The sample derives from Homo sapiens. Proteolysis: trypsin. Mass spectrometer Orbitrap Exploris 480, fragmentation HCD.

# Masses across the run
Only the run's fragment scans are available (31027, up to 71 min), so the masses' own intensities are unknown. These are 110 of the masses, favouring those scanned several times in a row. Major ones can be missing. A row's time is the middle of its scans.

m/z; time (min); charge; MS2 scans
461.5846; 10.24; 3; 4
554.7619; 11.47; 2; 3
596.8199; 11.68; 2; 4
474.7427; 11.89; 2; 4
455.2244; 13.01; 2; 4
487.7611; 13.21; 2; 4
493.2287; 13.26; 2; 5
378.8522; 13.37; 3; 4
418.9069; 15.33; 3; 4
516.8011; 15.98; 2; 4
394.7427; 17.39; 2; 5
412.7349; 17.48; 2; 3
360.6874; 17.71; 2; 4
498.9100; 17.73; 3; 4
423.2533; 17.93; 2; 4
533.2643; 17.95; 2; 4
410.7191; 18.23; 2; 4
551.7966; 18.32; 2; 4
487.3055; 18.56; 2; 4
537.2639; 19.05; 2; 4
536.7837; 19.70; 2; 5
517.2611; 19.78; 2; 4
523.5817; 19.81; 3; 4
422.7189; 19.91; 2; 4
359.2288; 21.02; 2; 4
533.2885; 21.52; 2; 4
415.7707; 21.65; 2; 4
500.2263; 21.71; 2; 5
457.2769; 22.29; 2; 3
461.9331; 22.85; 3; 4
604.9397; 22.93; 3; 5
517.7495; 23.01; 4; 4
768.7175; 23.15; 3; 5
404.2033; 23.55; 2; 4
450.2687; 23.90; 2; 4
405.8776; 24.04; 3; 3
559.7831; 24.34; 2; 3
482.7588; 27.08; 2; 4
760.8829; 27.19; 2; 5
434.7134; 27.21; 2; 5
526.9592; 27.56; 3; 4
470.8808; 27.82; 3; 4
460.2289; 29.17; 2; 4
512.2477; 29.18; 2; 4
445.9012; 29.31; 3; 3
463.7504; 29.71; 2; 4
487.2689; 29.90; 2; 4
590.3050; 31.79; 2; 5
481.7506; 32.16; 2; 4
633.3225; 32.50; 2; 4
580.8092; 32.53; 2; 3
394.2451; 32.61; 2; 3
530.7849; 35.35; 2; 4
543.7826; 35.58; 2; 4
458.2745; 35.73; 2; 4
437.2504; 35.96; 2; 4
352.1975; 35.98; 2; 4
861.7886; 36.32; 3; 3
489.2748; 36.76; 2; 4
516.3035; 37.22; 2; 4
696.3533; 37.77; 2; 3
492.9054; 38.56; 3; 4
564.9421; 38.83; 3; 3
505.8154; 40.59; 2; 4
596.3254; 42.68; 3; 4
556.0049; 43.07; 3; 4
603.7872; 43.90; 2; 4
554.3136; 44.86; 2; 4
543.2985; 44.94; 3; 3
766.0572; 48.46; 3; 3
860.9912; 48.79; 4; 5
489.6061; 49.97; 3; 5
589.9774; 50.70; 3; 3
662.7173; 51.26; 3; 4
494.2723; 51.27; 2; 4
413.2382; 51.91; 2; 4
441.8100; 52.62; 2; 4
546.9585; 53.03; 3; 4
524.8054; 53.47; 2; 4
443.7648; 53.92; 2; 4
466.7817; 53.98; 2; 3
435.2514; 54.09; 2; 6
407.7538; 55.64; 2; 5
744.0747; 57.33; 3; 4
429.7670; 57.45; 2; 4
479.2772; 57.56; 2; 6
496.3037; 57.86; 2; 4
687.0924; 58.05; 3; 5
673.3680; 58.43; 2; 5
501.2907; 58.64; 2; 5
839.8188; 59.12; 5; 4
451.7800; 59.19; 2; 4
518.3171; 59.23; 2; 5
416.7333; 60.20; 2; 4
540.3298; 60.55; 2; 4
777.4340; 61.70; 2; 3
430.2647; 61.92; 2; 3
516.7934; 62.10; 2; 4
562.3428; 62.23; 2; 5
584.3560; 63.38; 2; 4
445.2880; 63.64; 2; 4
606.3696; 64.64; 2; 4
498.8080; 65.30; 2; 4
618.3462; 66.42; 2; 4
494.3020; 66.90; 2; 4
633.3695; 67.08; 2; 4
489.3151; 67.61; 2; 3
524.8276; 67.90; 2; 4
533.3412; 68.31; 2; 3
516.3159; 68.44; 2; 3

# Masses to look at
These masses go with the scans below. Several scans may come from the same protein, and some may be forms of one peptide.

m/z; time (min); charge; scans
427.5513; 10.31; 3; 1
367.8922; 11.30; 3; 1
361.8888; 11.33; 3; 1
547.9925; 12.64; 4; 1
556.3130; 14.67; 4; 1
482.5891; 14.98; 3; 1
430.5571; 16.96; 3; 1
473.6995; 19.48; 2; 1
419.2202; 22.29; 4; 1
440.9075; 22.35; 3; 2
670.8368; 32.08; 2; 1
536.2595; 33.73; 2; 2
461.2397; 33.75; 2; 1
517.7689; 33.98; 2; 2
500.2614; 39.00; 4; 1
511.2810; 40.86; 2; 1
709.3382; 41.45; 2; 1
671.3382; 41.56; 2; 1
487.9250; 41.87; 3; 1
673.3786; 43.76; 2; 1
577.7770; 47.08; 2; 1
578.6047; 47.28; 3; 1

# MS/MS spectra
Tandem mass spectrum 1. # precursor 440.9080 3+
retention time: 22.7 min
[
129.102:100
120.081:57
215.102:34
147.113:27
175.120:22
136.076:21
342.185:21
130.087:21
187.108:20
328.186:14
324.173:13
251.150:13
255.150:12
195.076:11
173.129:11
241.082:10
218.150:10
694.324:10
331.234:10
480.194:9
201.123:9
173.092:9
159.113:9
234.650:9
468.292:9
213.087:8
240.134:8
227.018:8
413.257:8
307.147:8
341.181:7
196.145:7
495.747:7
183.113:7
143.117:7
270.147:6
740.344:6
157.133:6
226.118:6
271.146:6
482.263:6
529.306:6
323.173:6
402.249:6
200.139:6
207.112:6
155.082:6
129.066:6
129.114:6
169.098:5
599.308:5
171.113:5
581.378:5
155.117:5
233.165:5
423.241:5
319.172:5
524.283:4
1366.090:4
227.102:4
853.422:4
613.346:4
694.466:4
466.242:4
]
Proposed sequence: EEEE[Dehydrated]KLLHLAK
Conf.: unlikely
Alternative assignments: EEE[Dehydrated]EKLLHLAK (unlikely); E[Dehydrated]EEEKLLHLAK (unlikely); EE[Dehydrated]EEKLLHLAK (unlikely)
The site of the modification is ambiguous.
Source protein: Cell division cycle 5-like protein (CDC5L, Q99459)
Annotation (best match):
mz,ion
129.102,y1-H2O+
130.087,y1-NH3+
147.113,y1+
200.139,y2-H2O+
201.123,y2-NH3+
218.150,y2+
234.650,y4++
241.082,b2-H2O+
331.234,y3+
468.292,y4+
495.747,b8++
581.378,y5+
694.466,y6+
740.344,b6+
853.422,b7+

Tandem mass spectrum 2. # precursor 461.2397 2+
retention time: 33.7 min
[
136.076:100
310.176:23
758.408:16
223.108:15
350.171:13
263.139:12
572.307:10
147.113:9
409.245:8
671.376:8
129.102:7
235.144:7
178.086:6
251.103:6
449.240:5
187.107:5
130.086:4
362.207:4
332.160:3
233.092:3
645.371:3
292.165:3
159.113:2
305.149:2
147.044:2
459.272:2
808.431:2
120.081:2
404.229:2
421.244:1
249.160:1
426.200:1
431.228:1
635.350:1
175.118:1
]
Proposed sequence: YSVYVYK
Conf.: confident
Source protein: Histone H2B type 1-D (H2BC5, P58876) (or a close relative)
Annotation:
mz,ion
129.102,y1-H2O+
130.086,y1-NH3+
136.076,Imm-Y
147.113,y1+
159.113,int SV-CO
187.107,int SV
223.108,a2+
233.092,b2-H2O+
235.144,int VY-CO
251.103,b2+
263.139,int VY
292.165,y2-H2O+
310.176,y2+
332.160,b3-H2O+
350.171,b3+
362.207,int VYV
409.245,y3+
426.200,int YVY
449.240,int SVYV
572.307,y4+
671.376,y5+
758.408,y6+

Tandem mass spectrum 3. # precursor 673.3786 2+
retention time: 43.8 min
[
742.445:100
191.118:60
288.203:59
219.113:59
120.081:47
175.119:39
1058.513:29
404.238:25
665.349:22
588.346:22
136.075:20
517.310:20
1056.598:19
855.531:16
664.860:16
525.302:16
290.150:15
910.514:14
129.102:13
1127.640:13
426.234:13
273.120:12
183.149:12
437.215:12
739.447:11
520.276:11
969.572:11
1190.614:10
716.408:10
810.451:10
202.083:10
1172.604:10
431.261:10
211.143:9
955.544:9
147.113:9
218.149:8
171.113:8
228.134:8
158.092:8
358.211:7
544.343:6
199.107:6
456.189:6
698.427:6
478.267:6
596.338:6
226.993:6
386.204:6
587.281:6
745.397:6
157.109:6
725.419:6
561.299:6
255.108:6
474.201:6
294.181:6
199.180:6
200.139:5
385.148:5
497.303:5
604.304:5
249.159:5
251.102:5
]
Proposed sequence: AFASNLPTLNVAK
Conf.: confident
Source protein: BRD4-interacting chromatin-remodeling complex-associated protein (BICRA, Q9NZM4)
Annotation:
mz,ion
120.081,Imm-F
129.102,y1-H2O+
147.113,y1+
171.113,int VA
183.149,int LP-CO
191.118,a2+
199.107,int PT
200.139,y2-H2O+
202.083,int SN
211.143,int LP
218.149,y2+
219.113,b2+
228.134,int NL
255.108,int ASN-H2O
273.120,int ASN
290.150,b3+
386.204,int ASNL
426.234,int NLPT
431.261,y4+
474.201,b5-NH3+
525.302,int PTLNV
544.343,y5+
587.281,b6-NH3+
596.338,int PTLNVA
604.304,b6+
664.860,p-NH3++
725.419,y7-NH3+
742.445,y7+
855.531,y8+
969.572,y9+
1056.598,y10+
1127.640,y11+

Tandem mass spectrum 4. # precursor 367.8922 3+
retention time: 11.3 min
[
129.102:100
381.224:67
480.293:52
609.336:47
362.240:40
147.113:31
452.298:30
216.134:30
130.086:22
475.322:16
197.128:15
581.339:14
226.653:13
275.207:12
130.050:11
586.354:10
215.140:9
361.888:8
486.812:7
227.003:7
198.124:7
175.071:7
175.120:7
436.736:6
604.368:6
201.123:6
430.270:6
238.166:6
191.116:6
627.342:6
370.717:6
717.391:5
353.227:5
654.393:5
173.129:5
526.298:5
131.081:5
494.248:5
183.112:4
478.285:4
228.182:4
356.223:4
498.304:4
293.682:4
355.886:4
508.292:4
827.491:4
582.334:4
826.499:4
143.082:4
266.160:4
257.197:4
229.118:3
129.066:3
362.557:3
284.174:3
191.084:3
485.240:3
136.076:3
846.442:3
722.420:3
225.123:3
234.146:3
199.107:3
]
Proposed sequence: ELRVELSKK
Conf.: confident
Source protein: Cell division cycle protein 23 homolog (CDC23, Q9UJX2)
Annotation:
mz,ion
129.102,y1-H2O+
130.086,y1-NH3+
147.113,y1+
173.129,int LS-CO
183.112,int LS-H2O
191.116,b3-H2O++
198.124,int SK-H2O
201.123,int LS
215.140,a2+
216.134,int SK
225.123,b2-H2O+
229.118,int VE
238.166,y4++
257.197,y2-H2O+
275.207,y2+
293.682,y5-H2O++
361.888,p-H2O+++
362.240,y3+
370.717,b6++
381.224,b3-H2O+
430.270,y7++
475.322,y4+
478.285,b8++
480.293,b4-H2O+
486.812,y8++
498.304,b4+
586.354,y5-H2O+
604.368,y5+
609.336,b5-H2O+
627.342,b5+
722.420,b6-H2O+

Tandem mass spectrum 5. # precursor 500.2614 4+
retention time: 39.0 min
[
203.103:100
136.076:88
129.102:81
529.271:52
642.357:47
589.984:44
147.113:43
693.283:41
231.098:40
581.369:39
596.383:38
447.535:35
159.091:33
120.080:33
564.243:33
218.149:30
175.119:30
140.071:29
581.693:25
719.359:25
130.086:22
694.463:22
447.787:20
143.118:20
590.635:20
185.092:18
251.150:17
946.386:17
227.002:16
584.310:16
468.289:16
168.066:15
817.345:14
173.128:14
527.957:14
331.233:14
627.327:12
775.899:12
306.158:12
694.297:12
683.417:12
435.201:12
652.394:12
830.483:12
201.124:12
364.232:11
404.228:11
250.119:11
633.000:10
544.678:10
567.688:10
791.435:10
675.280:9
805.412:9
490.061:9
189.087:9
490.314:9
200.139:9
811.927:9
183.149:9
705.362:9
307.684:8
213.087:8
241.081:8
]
Proposed sequence: TEWSREEEEKLLHLAK
Conf.: confident
Source protein: Cell division cycle 5-like protein (CDC5L, Q99459)
Annotation:
mz,ion
129.102,y1-H2O+
130.086,y1-NH3+
147.113,y1+
159.091,Imm-W
200.139,y2-H2O+
201.124,y2-NH3+
203.103,a2+
213.087,b2-H2O+
218.149,y2+
231.098,b2+
331.233,y3+
364.232,int LLH
468.289,y4+
527.957,y13+++
581.369,y5+
589.984,y14+++
633.000,y15+++
694.463,y6+
791.435,y13++
Apparently also in the isolation window: SRLGDLYEEEMR [z=3] - y1+ 175.119, y2+ 306.158, y3+ 435.201, b5+ 529.271, y4+ 564.243, b6+ 642.357, y5+ 693.283

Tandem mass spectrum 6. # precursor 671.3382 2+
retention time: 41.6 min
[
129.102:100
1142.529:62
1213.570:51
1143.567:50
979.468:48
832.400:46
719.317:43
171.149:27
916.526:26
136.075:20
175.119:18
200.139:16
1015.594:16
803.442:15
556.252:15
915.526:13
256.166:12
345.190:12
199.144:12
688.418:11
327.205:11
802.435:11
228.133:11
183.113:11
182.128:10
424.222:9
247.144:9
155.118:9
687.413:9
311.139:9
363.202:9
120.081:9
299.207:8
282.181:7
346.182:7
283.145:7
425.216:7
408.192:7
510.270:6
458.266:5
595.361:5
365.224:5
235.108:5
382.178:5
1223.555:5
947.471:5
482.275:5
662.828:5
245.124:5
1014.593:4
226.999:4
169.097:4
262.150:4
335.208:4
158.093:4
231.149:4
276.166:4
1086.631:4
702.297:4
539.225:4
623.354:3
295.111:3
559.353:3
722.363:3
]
Proposed sequence: KAYFLYMYSR
Conf.: confident
Source protein: Cell division cycle protein 23 homolog (CDC23, Q9UJX2)
Annotation:
mz,ion
120.081,Imm-F
136.075,Imm-Y
158.093,y1-NH3+
175.119,y1+
182.128,b2-H2O+
183.113,b2-NH3+
200.139,b2+
235.108,int AY
245.124,y2-NH3+
262.150,y2+
283.145,int YF-CO
295.111,int YM
311.139,int YF
335.208,a3+
345.190,b3-H2O+
363.202,b3+
382.178,int AYF
408.192,y3-NH3+
424.222,int YFL
425.216,y3+
482.275,a4+
510.270,b4+
539.225,y4-NH3+
556.252,y4+
595.361,a5+
623.354,b5+
662.828,p-NH3++
719.317,y5+
832.400,y6+
979.468,y7+
1142.529,y8+
1213.570,y9+
Apparently also in the isolation window: VVGAVIDQGLITR [z=2] - b2+ 199.144, b3+ 256.166, y2+ 276.166, y5+ 559.353, y6+ 687.413, y7+ 802.435, y8+ 915.526, y9+ 1014.593

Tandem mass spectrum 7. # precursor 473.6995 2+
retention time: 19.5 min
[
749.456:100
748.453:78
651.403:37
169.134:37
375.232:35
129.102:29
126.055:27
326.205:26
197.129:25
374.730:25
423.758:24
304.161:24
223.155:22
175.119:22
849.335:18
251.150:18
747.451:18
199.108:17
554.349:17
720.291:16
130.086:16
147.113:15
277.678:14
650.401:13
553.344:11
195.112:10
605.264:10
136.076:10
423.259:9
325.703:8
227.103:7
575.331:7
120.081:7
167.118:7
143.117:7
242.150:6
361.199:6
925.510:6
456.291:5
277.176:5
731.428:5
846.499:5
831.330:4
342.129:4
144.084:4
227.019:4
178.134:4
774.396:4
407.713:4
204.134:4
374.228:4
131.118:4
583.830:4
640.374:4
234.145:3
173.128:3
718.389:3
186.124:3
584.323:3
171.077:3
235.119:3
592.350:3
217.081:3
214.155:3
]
Proposed sequence: PEDWDER
Conf.: likely
Source protein: Calreticulin (CALR, P27797) (or a close relative), if the peptide is right
Annotation:
mz,ion
175.119,y1+
199.108,a2+
227.103,b2+
304.161,y2+
342.129,b3+
605.264,y4+
720.291,y5+
831.330,y6-H2O+
849.335,y6+

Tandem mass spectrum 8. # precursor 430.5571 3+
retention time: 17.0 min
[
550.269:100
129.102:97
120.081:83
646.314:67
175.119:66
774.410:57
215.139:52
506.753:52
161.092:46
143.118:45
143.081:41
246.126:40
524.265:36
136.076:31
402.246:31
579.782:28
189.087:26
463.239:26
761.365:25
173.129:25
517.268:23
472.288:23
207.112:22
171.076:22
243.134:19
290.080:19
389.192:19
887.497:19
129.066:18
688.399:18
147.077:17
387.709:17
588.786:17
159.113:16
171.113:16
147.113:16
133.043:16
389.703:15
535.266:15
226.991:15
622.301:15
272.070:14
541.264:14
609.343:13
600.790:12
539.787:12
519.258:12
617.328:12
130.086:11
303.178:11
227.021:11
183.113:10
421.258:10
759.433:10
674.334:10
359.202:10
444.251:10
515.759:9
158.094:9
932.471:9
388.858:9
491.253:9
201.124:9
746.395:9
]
Proposed sequence: LEC[Carbamidomethyl]LKEDVQR
Conf.: confident
Source protein: Cell division cycle 5-like protein (CDC5L, Q99459)
Annotation:
mz,ion
133.043,Imm-C(cam)
158.094,y1-NH3+
175.119,y1+
215.139,a2+
243.134,b2+
303.178,y2+
387.709,y6++
402.246,y3+
444.251,y7++
515.759,y8-NH3++
517.268,y4+
524.265,y8++
579.782,y9-H2O++
588.786,y9++
646.314,y5+
774.410,y6+
887.497,y7+

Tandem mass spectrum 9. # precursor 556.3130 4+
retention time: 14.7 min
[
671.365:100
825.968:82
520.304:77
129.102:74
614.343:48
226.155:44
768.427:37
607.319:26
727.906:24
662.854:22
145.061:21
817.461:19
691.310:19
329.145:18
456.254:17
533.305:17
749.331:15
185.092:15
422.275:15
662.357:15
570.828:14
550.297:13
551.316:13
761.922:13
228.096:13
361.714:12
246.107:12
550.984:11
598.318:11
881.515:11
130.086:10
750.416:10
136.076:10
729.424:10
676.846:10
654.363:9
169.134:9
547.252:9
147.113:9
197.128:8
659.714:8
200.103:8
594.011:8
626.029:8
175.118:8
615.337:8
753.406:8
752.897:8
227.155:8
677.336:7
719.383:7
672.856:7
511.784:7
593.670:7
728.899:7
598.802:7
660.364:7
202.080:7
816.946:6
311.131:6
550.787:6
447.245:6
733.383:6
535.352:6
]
Proposed sequence: SGTTPKPVINSTPGRTPLRDK
Conf.: confident
Source protein: Cell division cycle 5-like protein (CDC5L, Q99459)
Annotation:
mz,ion
129.102,y1-H2O+
130.086,y1-NH3+
145.061,b2+
147.113,y1+
169.134,int PV-CO
197.128,int PV
202.080,int NS
226.155,int PK
228.096,b3-H2O+
246.107,b3+
329.145,b4-H2O+
422.275,int PKPV
511.784,y9-NH3++
520.304,y9++
550.984,y15+++
551.316,y15+++ 13C
570.828,y10++
614.343,y11++
626.029,y17+++
654.363,b19+++
659.714,y18+++
662.357,y12-H2O++
662.854,y12-NH3++
671.365,y12++
727.906,y13++
729.424,y6+
750.416,b8-H2O+
768.427,b8+
817.461,y15-NH3++
825.968,y15++
881.515,b9+

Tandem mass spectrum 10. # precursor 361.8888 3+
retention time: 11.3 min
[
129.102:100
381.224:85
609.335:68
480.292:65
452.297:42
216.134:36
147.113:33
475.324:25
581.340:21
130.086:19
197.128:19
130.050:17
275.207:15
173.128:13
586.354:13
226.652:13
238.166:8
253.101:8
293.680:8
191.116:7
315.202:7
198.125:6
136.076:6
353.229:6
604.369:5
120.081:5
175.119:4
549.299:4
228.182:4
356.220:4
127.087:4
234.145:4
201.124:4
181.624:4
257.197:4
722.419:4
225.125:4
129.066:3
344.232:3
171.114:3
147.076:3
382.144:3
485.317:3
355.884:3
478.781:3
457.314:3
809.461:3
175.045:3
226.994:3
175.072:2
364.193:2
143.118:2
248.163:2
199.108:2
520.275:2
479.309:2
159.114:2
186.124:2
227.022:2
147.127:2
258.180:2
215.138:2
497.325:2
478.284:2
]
Relative to scan 4, this peptide measures about 18.01 Da lighter. Shared peaks include that scan's y1+, y2+, y4+, y4++ and y5+. Shifted by that mass: that scan's b4+ to 480.292, b5+ to 609.335.
Proposed sequence: [Glu->pyro-Glu]-ELRVELSKK
Conf.: likely
Source protein: Cell division cycle protein 23 homolog (CDC23, Q9UJX2), if the peptide is right
Annotation:
mz,ion
129.102,y1-H2O+
130.086,y1-NH3+
147.113,y1+
173.128,int LS-CO
181.624,y3++
191.116,b3++
197.128,a2+
198.125,int SK-H2O
201.124,int LS
216.134,int SK
225.125,b2+
238.166,y4++
257.197,y2-H2O+
258.180,y2-NH3+
275.207,y2+
293.680,y5-H2O++
344.232,y3-H2O+
353.229,a3+
355.884,p-H2O+++
356.220,p-H2O+++ 13C
381.224,b3+
452.297,a4+
457.314,y4-H2O+
475.324,y4+
480.292,b4+
581.340,a5+
586.354,y5-H2O+
604.369,y5+
609.335,b5+
722.419,b6+

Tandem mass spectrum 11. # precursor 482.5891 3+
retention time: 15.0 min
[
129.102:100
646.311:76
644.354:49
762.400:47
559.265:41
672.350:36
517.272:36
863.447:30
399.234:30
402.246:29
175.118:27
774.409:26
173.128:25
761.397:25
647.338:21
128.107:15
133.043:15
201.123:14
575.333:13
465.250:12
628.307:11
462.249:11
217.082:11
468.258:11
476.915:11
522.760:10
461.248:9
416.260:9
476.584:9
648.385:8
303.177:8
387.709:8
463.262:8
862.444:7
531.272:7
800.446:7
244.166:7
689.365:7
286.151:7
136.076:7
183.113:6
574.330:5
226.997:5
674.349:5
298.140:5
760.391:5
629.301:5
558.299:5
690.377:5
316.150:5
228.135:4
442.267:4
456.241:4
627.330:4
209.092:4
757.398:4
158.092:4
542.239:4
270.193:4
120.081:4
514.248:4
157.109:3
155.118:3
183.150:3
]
Against scan 8, the neutral mass is about 156.10 Da heavier. Shared peaks include that scan's y1+, y2+, y3+, y4+, y5+, y6+ and y6++. Moved by the same mass: that scan's b2+ to 399.234 (b3+ here).
Proposed sequence: RLEC[Carbamidomethyl]LKEDVQR
Conf.: confident
Source protein: Cell division cycle 5-like protein (CDC5L, Q99459)
Annotation:
mz,ion
133.043,Imm-C(cam)
157.109,y1-H2O+
158.092,y1-NH3+
175.118,y1+
228.135,int VQ
270.193,b2+
286.151,y2-NH3+
303.177,y2+
387.709,y6++
399.234,b3+
402.246,y3+
456.241,b7-H2O++
465.250,b7++
476.584,p-H2O+++
476.915,p-NH3+++
514.248,b8-NH3++
517.272,y4+
522.760,b8++
531.272,a4+
542.239,b4-NH3+
559.265,b4+
628.307,y5-H2O+
644.354,a5+
646.311,y5+
672.350,b5+
774.409,y6+
800.446,b6+

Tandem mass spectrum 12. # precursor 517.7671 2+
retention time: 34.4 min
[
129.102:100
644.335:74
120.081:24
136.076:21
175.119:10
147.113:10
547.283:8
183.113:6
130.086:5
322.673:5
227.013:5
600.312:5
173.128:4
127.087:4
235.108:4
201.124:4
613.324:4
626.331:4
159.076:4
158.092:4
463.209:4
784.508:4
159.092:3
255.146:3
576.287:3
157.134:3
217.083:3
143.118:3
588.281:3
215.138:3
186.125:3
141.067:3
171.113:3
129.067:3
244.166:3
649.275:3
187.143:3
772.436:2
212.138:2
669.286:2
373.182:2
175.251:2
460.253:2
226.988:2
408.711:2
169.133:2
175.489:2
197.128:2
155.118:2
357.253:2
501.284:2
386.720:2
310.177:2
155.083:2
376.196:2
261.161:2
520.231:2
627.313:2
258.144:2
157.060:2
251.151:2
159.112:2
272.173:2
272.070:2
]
Proposed sequence: no peptide assigned

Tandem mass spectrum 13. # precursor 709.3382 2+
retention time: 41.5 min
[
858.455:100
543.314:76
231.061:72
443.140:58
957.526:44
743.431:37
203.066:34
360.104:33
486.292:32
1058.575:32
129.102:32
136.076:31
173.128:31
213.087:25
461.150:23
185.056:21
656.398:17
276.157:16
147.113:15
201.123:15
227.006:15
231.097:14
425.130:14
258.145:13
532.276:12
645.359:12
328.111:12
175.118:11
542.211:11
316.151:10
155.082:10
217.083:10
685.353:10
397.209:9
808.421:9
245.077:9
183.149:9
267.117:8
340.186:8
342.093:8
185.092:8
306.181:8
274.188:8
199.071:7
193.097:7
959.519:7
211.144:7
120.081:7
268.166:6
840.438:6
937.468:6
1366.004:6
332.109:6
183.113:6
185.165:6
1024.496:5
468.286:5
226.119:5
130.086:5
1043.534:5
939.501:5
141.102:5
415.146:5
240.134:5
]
Proposed sequence: DDETVDSLGPLEK
Conf.: confident
Source protein: Cell division cycle protein 23 homolog (CDC23, Q9UJX2)
Annotation:
mz,ion
129.102,y1-H2O+
130.086,y1-NH3+
147.113,y1+
155.082,int GP
173.128,int TV-CO
183.113,int TV-H2O
183.149,int PL-CO
201.123,int TV
203.066,a2+
211.144,int PL
213.087,int ET-H2O
217.083,int DE-CO
231.061,b2+
231.097,int ET
245.077,int DE
258.145,y2-H2O+
268.166,int LGP
276.157,y2+
316.151,int TVD
332.109,a3+
340.186,int PLE
342.093,b3-H2O+
360.104,b3+
397.209,int GPLE
443.140,b4-H2O+
461.150,b4+
468.286,y4-H2O+
486.292,y4+
542.211,b5-H2O+
543.314,y5+
656.398,y6+
743.431,y7+
858.455,y8+
957.526,y9+
1058.575,y10+

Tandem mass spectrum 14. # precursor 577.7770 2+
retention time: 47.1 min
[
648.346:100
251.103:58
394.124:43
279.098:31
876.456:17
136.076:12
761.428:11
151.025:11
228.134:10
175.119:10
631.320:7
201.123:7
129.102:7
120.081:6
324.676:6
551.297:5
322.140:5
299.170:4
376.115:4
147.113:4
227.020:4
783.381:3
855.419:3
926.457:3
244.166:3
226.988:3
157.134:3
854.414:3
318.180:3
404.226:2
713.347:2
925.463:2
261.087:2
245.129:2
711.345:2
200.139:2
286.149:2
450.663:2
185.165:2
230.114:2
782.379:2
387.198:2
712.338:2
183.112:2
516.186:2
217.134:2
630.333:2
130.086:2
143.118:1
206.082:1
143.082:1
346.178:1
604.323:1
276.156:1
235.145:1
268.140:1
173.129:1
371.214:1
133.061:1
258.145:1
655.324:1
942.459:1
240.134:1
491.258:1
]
Proposed sequence: DYDIPFTQR
Conf.: confident
Source protein: Zinc finger CCCH domain-containing protein 6 (ZC3H6, P61129)
Annotation:
mz,ion
120.081,Imm-F
136.076,Imm-Y
175.119,y1+
217.134,int PF-CO
230.114,int TQ
245.129,int PF
251.103,a2+
261.087,b2-H2O+
279.098,b2+
286.149,y2-NH3+
324.676,y5++
346.178,int PFT
376.115,b3-H2O+
387.198,y3-NH3+
394.124,b3+
404.226,y3+
551.297,y4+
630.333,y5-H2O+
631.320,y5-NH3+
648.346,y5+
761.428,y6+
876.456,y7+

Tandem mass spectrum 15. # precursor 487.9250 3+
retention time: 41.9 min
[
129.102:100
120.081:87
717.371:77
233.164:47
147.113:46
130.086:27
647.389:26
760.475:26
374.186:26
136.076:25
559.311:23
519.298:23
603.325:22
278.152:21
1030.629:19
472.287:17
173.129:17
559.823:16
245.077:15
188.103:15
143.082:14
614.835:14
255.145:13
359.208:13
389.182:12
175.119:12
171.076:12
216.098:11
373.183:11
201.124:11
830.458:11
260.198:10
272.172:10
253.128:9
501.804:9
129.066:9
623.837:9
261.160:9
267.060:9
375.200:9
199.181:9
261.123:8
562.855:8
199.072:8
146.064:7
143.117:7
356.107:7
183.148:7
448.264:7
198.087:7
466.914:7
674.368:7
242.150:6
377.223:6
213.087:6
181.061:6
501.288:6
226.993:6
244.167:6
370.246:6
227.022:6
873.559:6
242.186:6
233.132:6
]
Proposed sequence: NTEDEILKAAVMK
Conf.: confident
Source protein: Cell division cycle 5-like protein (CDC5L, Q99459)
Annotation:
mz,ion
129.102,y1-H2O+
130.086,y1-NH3+
147.113,y1+
188.103,a2+
198.087,b2-H2O+
199.072,b2-NH3+
216.098,b2+
242.150,int AAV
261.123,y2-NH3+
278.152,y2+
359.208,y3-H2O+
370.246,int KAAV
377.223,y3+
448.264,y4+
501.804,y9++
519.298,y5+
559.311,y10++
614.835,y11-H2O++
623.837,y11++
647.389,y6+
674.368,y12++
760.475,y7+
873.559,y8+

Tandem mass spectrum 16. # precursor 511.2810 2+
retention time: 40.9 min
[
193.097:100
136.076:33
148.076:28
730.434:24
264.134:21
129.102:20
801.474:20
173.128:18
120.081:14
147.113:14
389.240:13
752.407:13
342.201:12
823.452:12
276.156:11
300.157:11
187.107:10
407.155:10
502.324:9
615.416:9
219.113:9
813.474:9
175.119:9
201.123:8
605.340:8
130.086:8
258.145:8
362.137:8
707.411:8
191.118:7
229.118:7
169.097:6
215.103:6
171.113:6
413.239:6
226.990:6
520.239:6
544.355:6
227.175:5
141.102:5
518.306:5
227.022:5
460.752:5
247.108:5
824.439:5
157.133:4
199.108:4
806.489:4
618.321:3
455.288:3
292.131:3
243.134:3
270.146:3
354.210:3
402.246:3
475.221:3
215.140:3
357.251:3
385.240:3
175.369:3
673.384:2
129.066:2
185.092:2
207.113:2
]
Proposed sequence: [Carbamidomethyl]-YADLLLEK
Conf.: probable
Source protein: Cell division cycle 5-like protein (CDC5L, Q99459)
Annotation:
mz,ion
129.102,y1-H2O+
130.086,y1-NH3+
136.076,Imm-Y
147.113,y1+
193.097,a1+
201.123,int DL-CO
215.140,int LE-CO
227.175,int LL
229.118,int DL
243.134,int LE
258.145,y2-H2O+
264.134,a2+
276.156,y2+
292.131,b2+
300.157,int ADL
342.201,int DLL
389.240,y3+
407.155,b3+
413.239,int ADLL
455.288,int DLLL
502.324,y4+
520.239,b4+
615.416,y5+
730.434,y6+
801.474,y7+

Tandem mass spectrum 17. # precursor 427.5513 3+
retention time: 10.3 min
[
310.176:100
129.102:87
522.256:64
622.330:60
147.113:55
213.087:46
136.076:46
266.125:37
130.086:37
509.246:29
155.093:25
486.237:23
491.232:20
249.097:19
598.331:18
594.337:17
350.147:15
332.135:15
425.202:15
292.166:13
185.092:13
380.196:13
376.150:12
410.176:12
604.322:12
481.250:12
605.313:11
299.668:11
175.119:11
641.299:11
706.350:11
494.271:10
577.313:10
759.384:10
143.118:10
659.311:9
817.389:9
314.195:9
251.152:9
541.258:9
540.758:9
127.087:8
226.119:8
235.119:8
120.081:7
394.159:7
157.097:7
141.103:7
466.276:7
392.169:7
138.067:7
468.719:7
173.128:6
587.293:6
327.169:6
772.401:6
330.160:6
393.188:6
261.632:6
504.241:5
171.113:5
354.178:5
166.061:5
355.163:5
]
Proposed sequence: HQGSVLHPDYK
Conf.: confident
Source protein: BRD4-interacting chromatin-remodeling complex-associated protein (BICRA, Q9NZM4)
Annotation:
mz,ion
129.102,y1-H2O+
130.086,y1-NH3+
136.076,Imm-Y
147.113,y1+
185.092,int PD-CO
213.087,int PD
235.119,int HP
249.097,b2-NH3+
251.152,int LH
261.632,y4++
266.125,b2+
292.166,y2-H2O+
310.176,y2+
330.160,y5++
350.147,int HPD
376.150,int PDY
380.196,b7++
392.169,b4-H2O+
410.176,b4+
425.202,y3+
481.250,a5+
486.237,b9++
491.232,b5-H2O+
504.241,y4-H2O+
509.246,b5+
522.256,y4+
594.337,a6+
604.322,b6-H2O+
622.330,b6+
641.299,y5-H2O+
659.311,y5+
759.384,b7+
772.401,y6+

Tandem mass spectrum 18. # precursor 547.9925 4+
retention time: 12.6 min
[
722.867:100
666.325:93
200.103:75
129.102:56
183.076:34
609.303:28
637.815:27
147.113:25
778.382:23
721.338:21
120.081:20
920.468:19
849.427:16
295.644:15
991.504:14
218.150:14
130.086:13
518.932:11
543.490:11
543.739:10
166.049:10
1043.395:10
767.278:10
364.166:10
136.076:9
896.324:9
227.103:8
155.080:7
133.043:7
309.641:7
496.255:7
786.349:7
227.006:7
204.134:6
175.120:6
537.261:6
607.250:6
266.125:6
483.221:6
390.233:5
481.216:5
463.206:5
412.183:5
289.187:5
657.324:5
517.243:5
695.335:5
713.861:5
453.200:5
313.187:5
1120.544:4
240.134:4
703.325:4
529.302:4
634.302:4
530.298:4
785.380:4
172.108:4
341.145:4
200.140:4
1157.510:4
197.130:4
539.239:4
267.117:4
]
Proposed sequence: HQNTHTGEKLFEC[Carbamidomethyl]NEC[Carbamidomethyl]GK
Conf.: confident
Source protein: Zinc finger protein OZF (ZNF146, Q15072)
Annotation:
mz,ion
120.081,Imm-F
129.102,y1-H2O+
130.086,y1-NH3+
133.043,Imm-C(cam)
147.113,y1+
204.134,y2+
266.125,b2+
309.641,b5++
364.166,y3+
453.200,b8++
463.206,b4-H2O+
481.216,b4+
517.243,b9++
543.490,p-H2O++++
543.739,p-NH3++++
607.250,y5+
703.325,b12-NH3++
767.278,y6+
786.349,y13++
896.324,y7+
1043.395,y8+
Apparently also in the isolation window: AQLGGPEAAKSDETAAK [z=3] - b2+ 200.103, y2+ 218.150, y3+ 289.187, b3+ 313.187, y4+ 390.233, y6+ 634.302, y7+ 721.338, y8+ 849.427, y9+ 920.468, y10+ 991.504, y11+ 1120.544

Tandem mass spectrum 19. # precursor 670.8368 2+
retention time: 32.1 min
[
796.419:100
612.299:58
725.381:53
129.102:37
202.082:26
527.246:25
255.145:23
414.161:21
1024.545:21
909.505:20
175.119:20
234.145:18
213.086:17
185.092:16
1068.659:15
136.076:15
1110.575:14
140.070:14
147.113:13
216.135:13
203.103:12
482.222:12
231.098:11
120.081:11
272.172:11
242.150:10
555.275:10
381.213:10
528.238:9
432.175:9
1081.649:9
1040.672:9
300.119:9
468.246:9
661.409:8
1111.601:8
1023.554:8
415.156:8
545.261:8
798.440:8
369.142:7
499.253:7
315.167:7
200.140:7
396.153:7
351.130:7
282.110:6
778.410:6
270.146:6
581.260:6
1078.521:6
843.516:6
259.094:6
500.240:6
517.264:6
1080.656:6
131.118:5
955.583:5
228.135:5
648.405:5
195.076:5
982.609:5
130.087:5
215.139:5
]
Proposed sequence: ETSNIALGSSFSK
Conf.: confident
Source protein: Zinc finger CCCH domain-containing protein 6 (ZC3H6, P61129)
Annotation:
mz,ion
120.081,Imm-F
129.102,y1-H2O+
130.087,y1-NH3+
147.113,y1+
200.140,int NI-CO
202.082,int SN
203.103,a2+
213.086,b2-H2O+
216.135,y2-H2O+
228.135,int NI
231.098,b2+
234.145,y2+
242.150,int ALG
300.119,b3-H2O+
315.167,int SNI
381.213,y3+
414.161,b4-H2O+
432.175,b4+
468.246,y4+
517.264,a5+
527.246,b5-H2O+
545.261,b5+
555.275,y5+
612.299,y6+
725.381,y7+
778.410,y8-H2O+
796.419,y8+
909.505,y9+
1023.554,y10+
1110.575,y11+

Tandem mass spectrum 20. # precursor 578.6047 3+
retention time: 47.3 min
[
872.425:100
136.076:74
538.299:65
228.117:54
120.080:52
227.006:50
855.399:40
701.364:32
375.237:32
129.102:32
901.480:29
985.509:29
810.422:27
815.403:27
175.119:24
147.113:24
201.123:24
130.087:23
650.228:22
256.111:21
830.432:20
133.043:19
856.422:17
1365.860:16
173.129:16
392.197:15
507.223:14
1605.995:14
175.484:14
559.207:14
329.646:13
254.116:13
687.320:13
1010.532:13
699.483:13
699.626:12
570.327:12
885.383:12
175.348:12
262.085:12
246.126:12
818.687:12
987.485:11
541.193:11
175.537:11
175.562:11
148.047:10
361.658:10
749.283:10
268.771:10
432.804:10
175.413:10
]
Proposed sequence: VETC[Carbamidomethyl]C[Carbamidomethyl]VIGNYYSLR
Conf.: confident
Source protein: Cell division cycle protein 23 homolog (CDC23, Q9UJX2)
Annotation:
mz,ion
133.043,Imm-C(cam)
136.076,Imm-Y
175.119,y1+
201.123,a2+
262.085,int TC[Carbamidomethyl]
375.237,y3+
538.299,y4+
650.228,b5+
701.364,y5+
815.403,y6+
855.399,y7-NH3+
872.425,y7+
985.509,y8+

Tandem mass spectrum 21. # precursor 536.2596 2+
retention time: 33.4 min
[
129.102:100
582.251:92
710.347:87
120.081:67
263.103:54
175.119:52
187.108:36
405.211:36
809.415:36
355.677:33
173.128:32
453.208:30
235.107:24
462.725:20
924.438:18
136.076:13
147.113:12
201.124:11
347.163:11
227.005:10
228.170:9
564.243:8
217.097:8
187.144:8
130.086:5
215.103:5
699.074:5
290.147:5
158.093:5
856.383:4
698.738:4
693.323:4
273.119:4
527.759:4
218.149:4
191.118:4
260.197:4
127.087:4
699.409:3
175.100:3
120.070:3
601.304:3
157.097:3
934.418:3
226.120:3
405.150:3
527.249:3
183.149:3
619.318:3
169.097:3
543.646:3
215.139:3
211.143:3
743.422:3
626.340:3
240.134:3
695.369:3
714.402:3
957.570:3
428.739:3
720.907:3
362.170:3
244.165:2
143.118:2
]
Proposed sequence: FDVKEYDR
Conf.: confident
Source protein: Cell division cycle protein 23 homolog (CDC23, Q9UJX2)
Annotation:
mz,ion
120.081,Imm-F
136.076,Imm-Y
158.093,y1-NH3+
175.119,y1+
187.108,int DV-CO
215.103,int DV
228.170,int VK
235.107,a2+
263.103,b2+
273.119,y2-NH3+
290.147,y2+
347.163,y5-NH3++
355.677,y5++
362.170,b3+
405.211,y6++
453.208,y3+
462.725,y7++
527.249,p-H2O++
564.243,y4-H2O+
582.251,y4+
693.323,y5-NH3+
710.347,y5+
809.415,y6+
924.438,y7+

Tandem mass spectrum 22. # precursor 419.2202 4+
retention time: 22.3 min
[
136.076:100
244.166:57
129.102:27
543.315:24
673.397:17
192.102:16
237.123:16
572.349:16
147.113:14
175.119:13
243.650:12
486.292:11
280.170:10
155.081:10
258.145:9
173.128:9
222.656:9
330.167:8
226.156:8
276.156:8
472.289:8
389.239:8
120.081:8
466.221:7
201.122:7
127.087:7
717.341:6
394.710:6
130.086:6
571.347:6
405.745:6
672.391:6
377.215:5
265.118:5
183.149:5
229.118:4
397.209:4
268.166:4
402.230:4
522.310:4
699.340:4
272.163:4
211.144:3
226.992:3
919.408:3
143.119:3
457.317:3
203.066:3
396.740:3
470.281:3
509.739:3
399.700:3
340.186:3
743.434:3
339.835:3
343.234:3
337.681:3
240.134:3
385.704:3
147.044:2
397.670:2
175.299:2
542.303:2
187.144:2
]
Compared with scan 13, the neutral mass is about 256.19 Da heavier. The peaks in common include that scan's y1+, y2+, y4+, y5+ and y7+. Moved by the same mass: that scan's b4+ to 717.341 (b6+ here).
Proposed sequence: KKDDETVDSLGPLEK
Conf.: confident
Source protein: Cell division cycle protein 23 homolog (CDC23, Q9UJX2)
Annotation:
mz,ion
129.102,b2++
130.086,y1-NH3+
147.113,y1+
243.650,y4++
258.145,y2-H2O+
268.166,int LGP
272.163,y5++
276.156,y2+
330.167,int ETV
340.186,int PLE
389.239,y3+
397.209,int GPLE
399.700,b7-H2O++
466.221,b8++
486.292,y4+
509.739,b9++
543.315,y5+
717.341,b6+
743.434,y7+

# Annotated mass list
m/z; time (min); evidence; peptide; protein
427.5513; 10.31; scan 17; HQGSVLHPDYK; BICRA
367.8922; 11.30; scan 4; ELRVELSKK; CDC23
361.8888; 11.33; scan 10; [Glu->pyro-Glu]-ELRVELSKK (uncertain); CDC23, if the peptide is right
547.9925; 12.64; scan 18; HQNTHTGEKLFEC[Carbamidomethyl]NEC[Carbamidomethyl]GK; ZNF146
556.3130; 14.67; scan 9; SGTTPKPVINSTPGRTPLRDK; CDC5L
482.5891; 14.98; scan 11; RLEC[Carbamidomethyl]LKEDVQR; CDC5L
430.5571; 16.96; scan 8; LEC[Carbamidomethyl]LKEDVQR; CDC5L
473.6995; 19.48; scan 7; PEDWDER (uncertain); CALR (or a close relative), if the peptide is right
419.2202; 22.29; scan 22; KKDDETVDSLGPLEK; CDC23
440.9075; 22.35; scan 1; EEEE[Dehydrated]KLLHLAK (site uncertain); CDC5L
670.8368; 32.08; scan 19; ETSNIALGSSFSK; ZC3H6
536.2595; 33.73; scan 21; FDVKEYDR; CDC23
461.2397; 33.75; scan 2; YSVYVYK; H2BC5 (or a close relative)
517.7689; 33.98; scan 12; unknown; -
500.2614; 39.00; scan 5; TEWSREEEEKLLHLAK; CDC5L
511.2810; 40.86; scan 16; [Carbamidomethyl]-YADLLLEK; CDC5L
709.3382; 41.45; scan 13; DDETVDSLGPLEK; CDC23
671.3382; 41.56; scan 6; KAYFLYMYSR; CDC23
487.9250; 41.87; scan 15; NTEDEILKAAVMK; CDC5L
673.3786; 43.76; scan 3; AFASNLPTLNVAK; BICRA
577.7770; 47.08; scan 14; DYDIPFTQR; ZC3H6
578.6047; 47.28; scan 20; VETC[Carbamidomethyl]C[Carbamidomethyl]VIGNYYSLR; CDC23

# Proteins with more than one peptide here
- Scans 1, 5, 8, 9, 11, 15 and 16: 7 peptides of Cell division cycle 5-like protein (CDC5L, Q99459). These scans cover residues 13-25, 61-76, 427-447, 766-776 and 788-795 of its 802 residues.
- Scans 3 and 17: 2 peptides of BRD4-interacting chromatin-remodeling complex-associated protein (BICRA, Q9NZM4). These scans cover residues 1037-1049 and 1091-1101 of its 1560 residues.
- Scans 4, 6, 13, 20, 21 and 22: 6 peptides of Cell division cycle protein 23 homolog (CDC23, Q9UJX2). These scans cover residues 94-101, 113-122, 129-143, 153-161 and 331-344 of its 597 residues. Scan 10 may belong here too.
- Scans 14 and 19: 2 peptides of Zinc finger CCCH domain-containing protein 6 (ZC3H6, P61129). These scans cover residues 105-113 and 179-191 of its 1189 residues.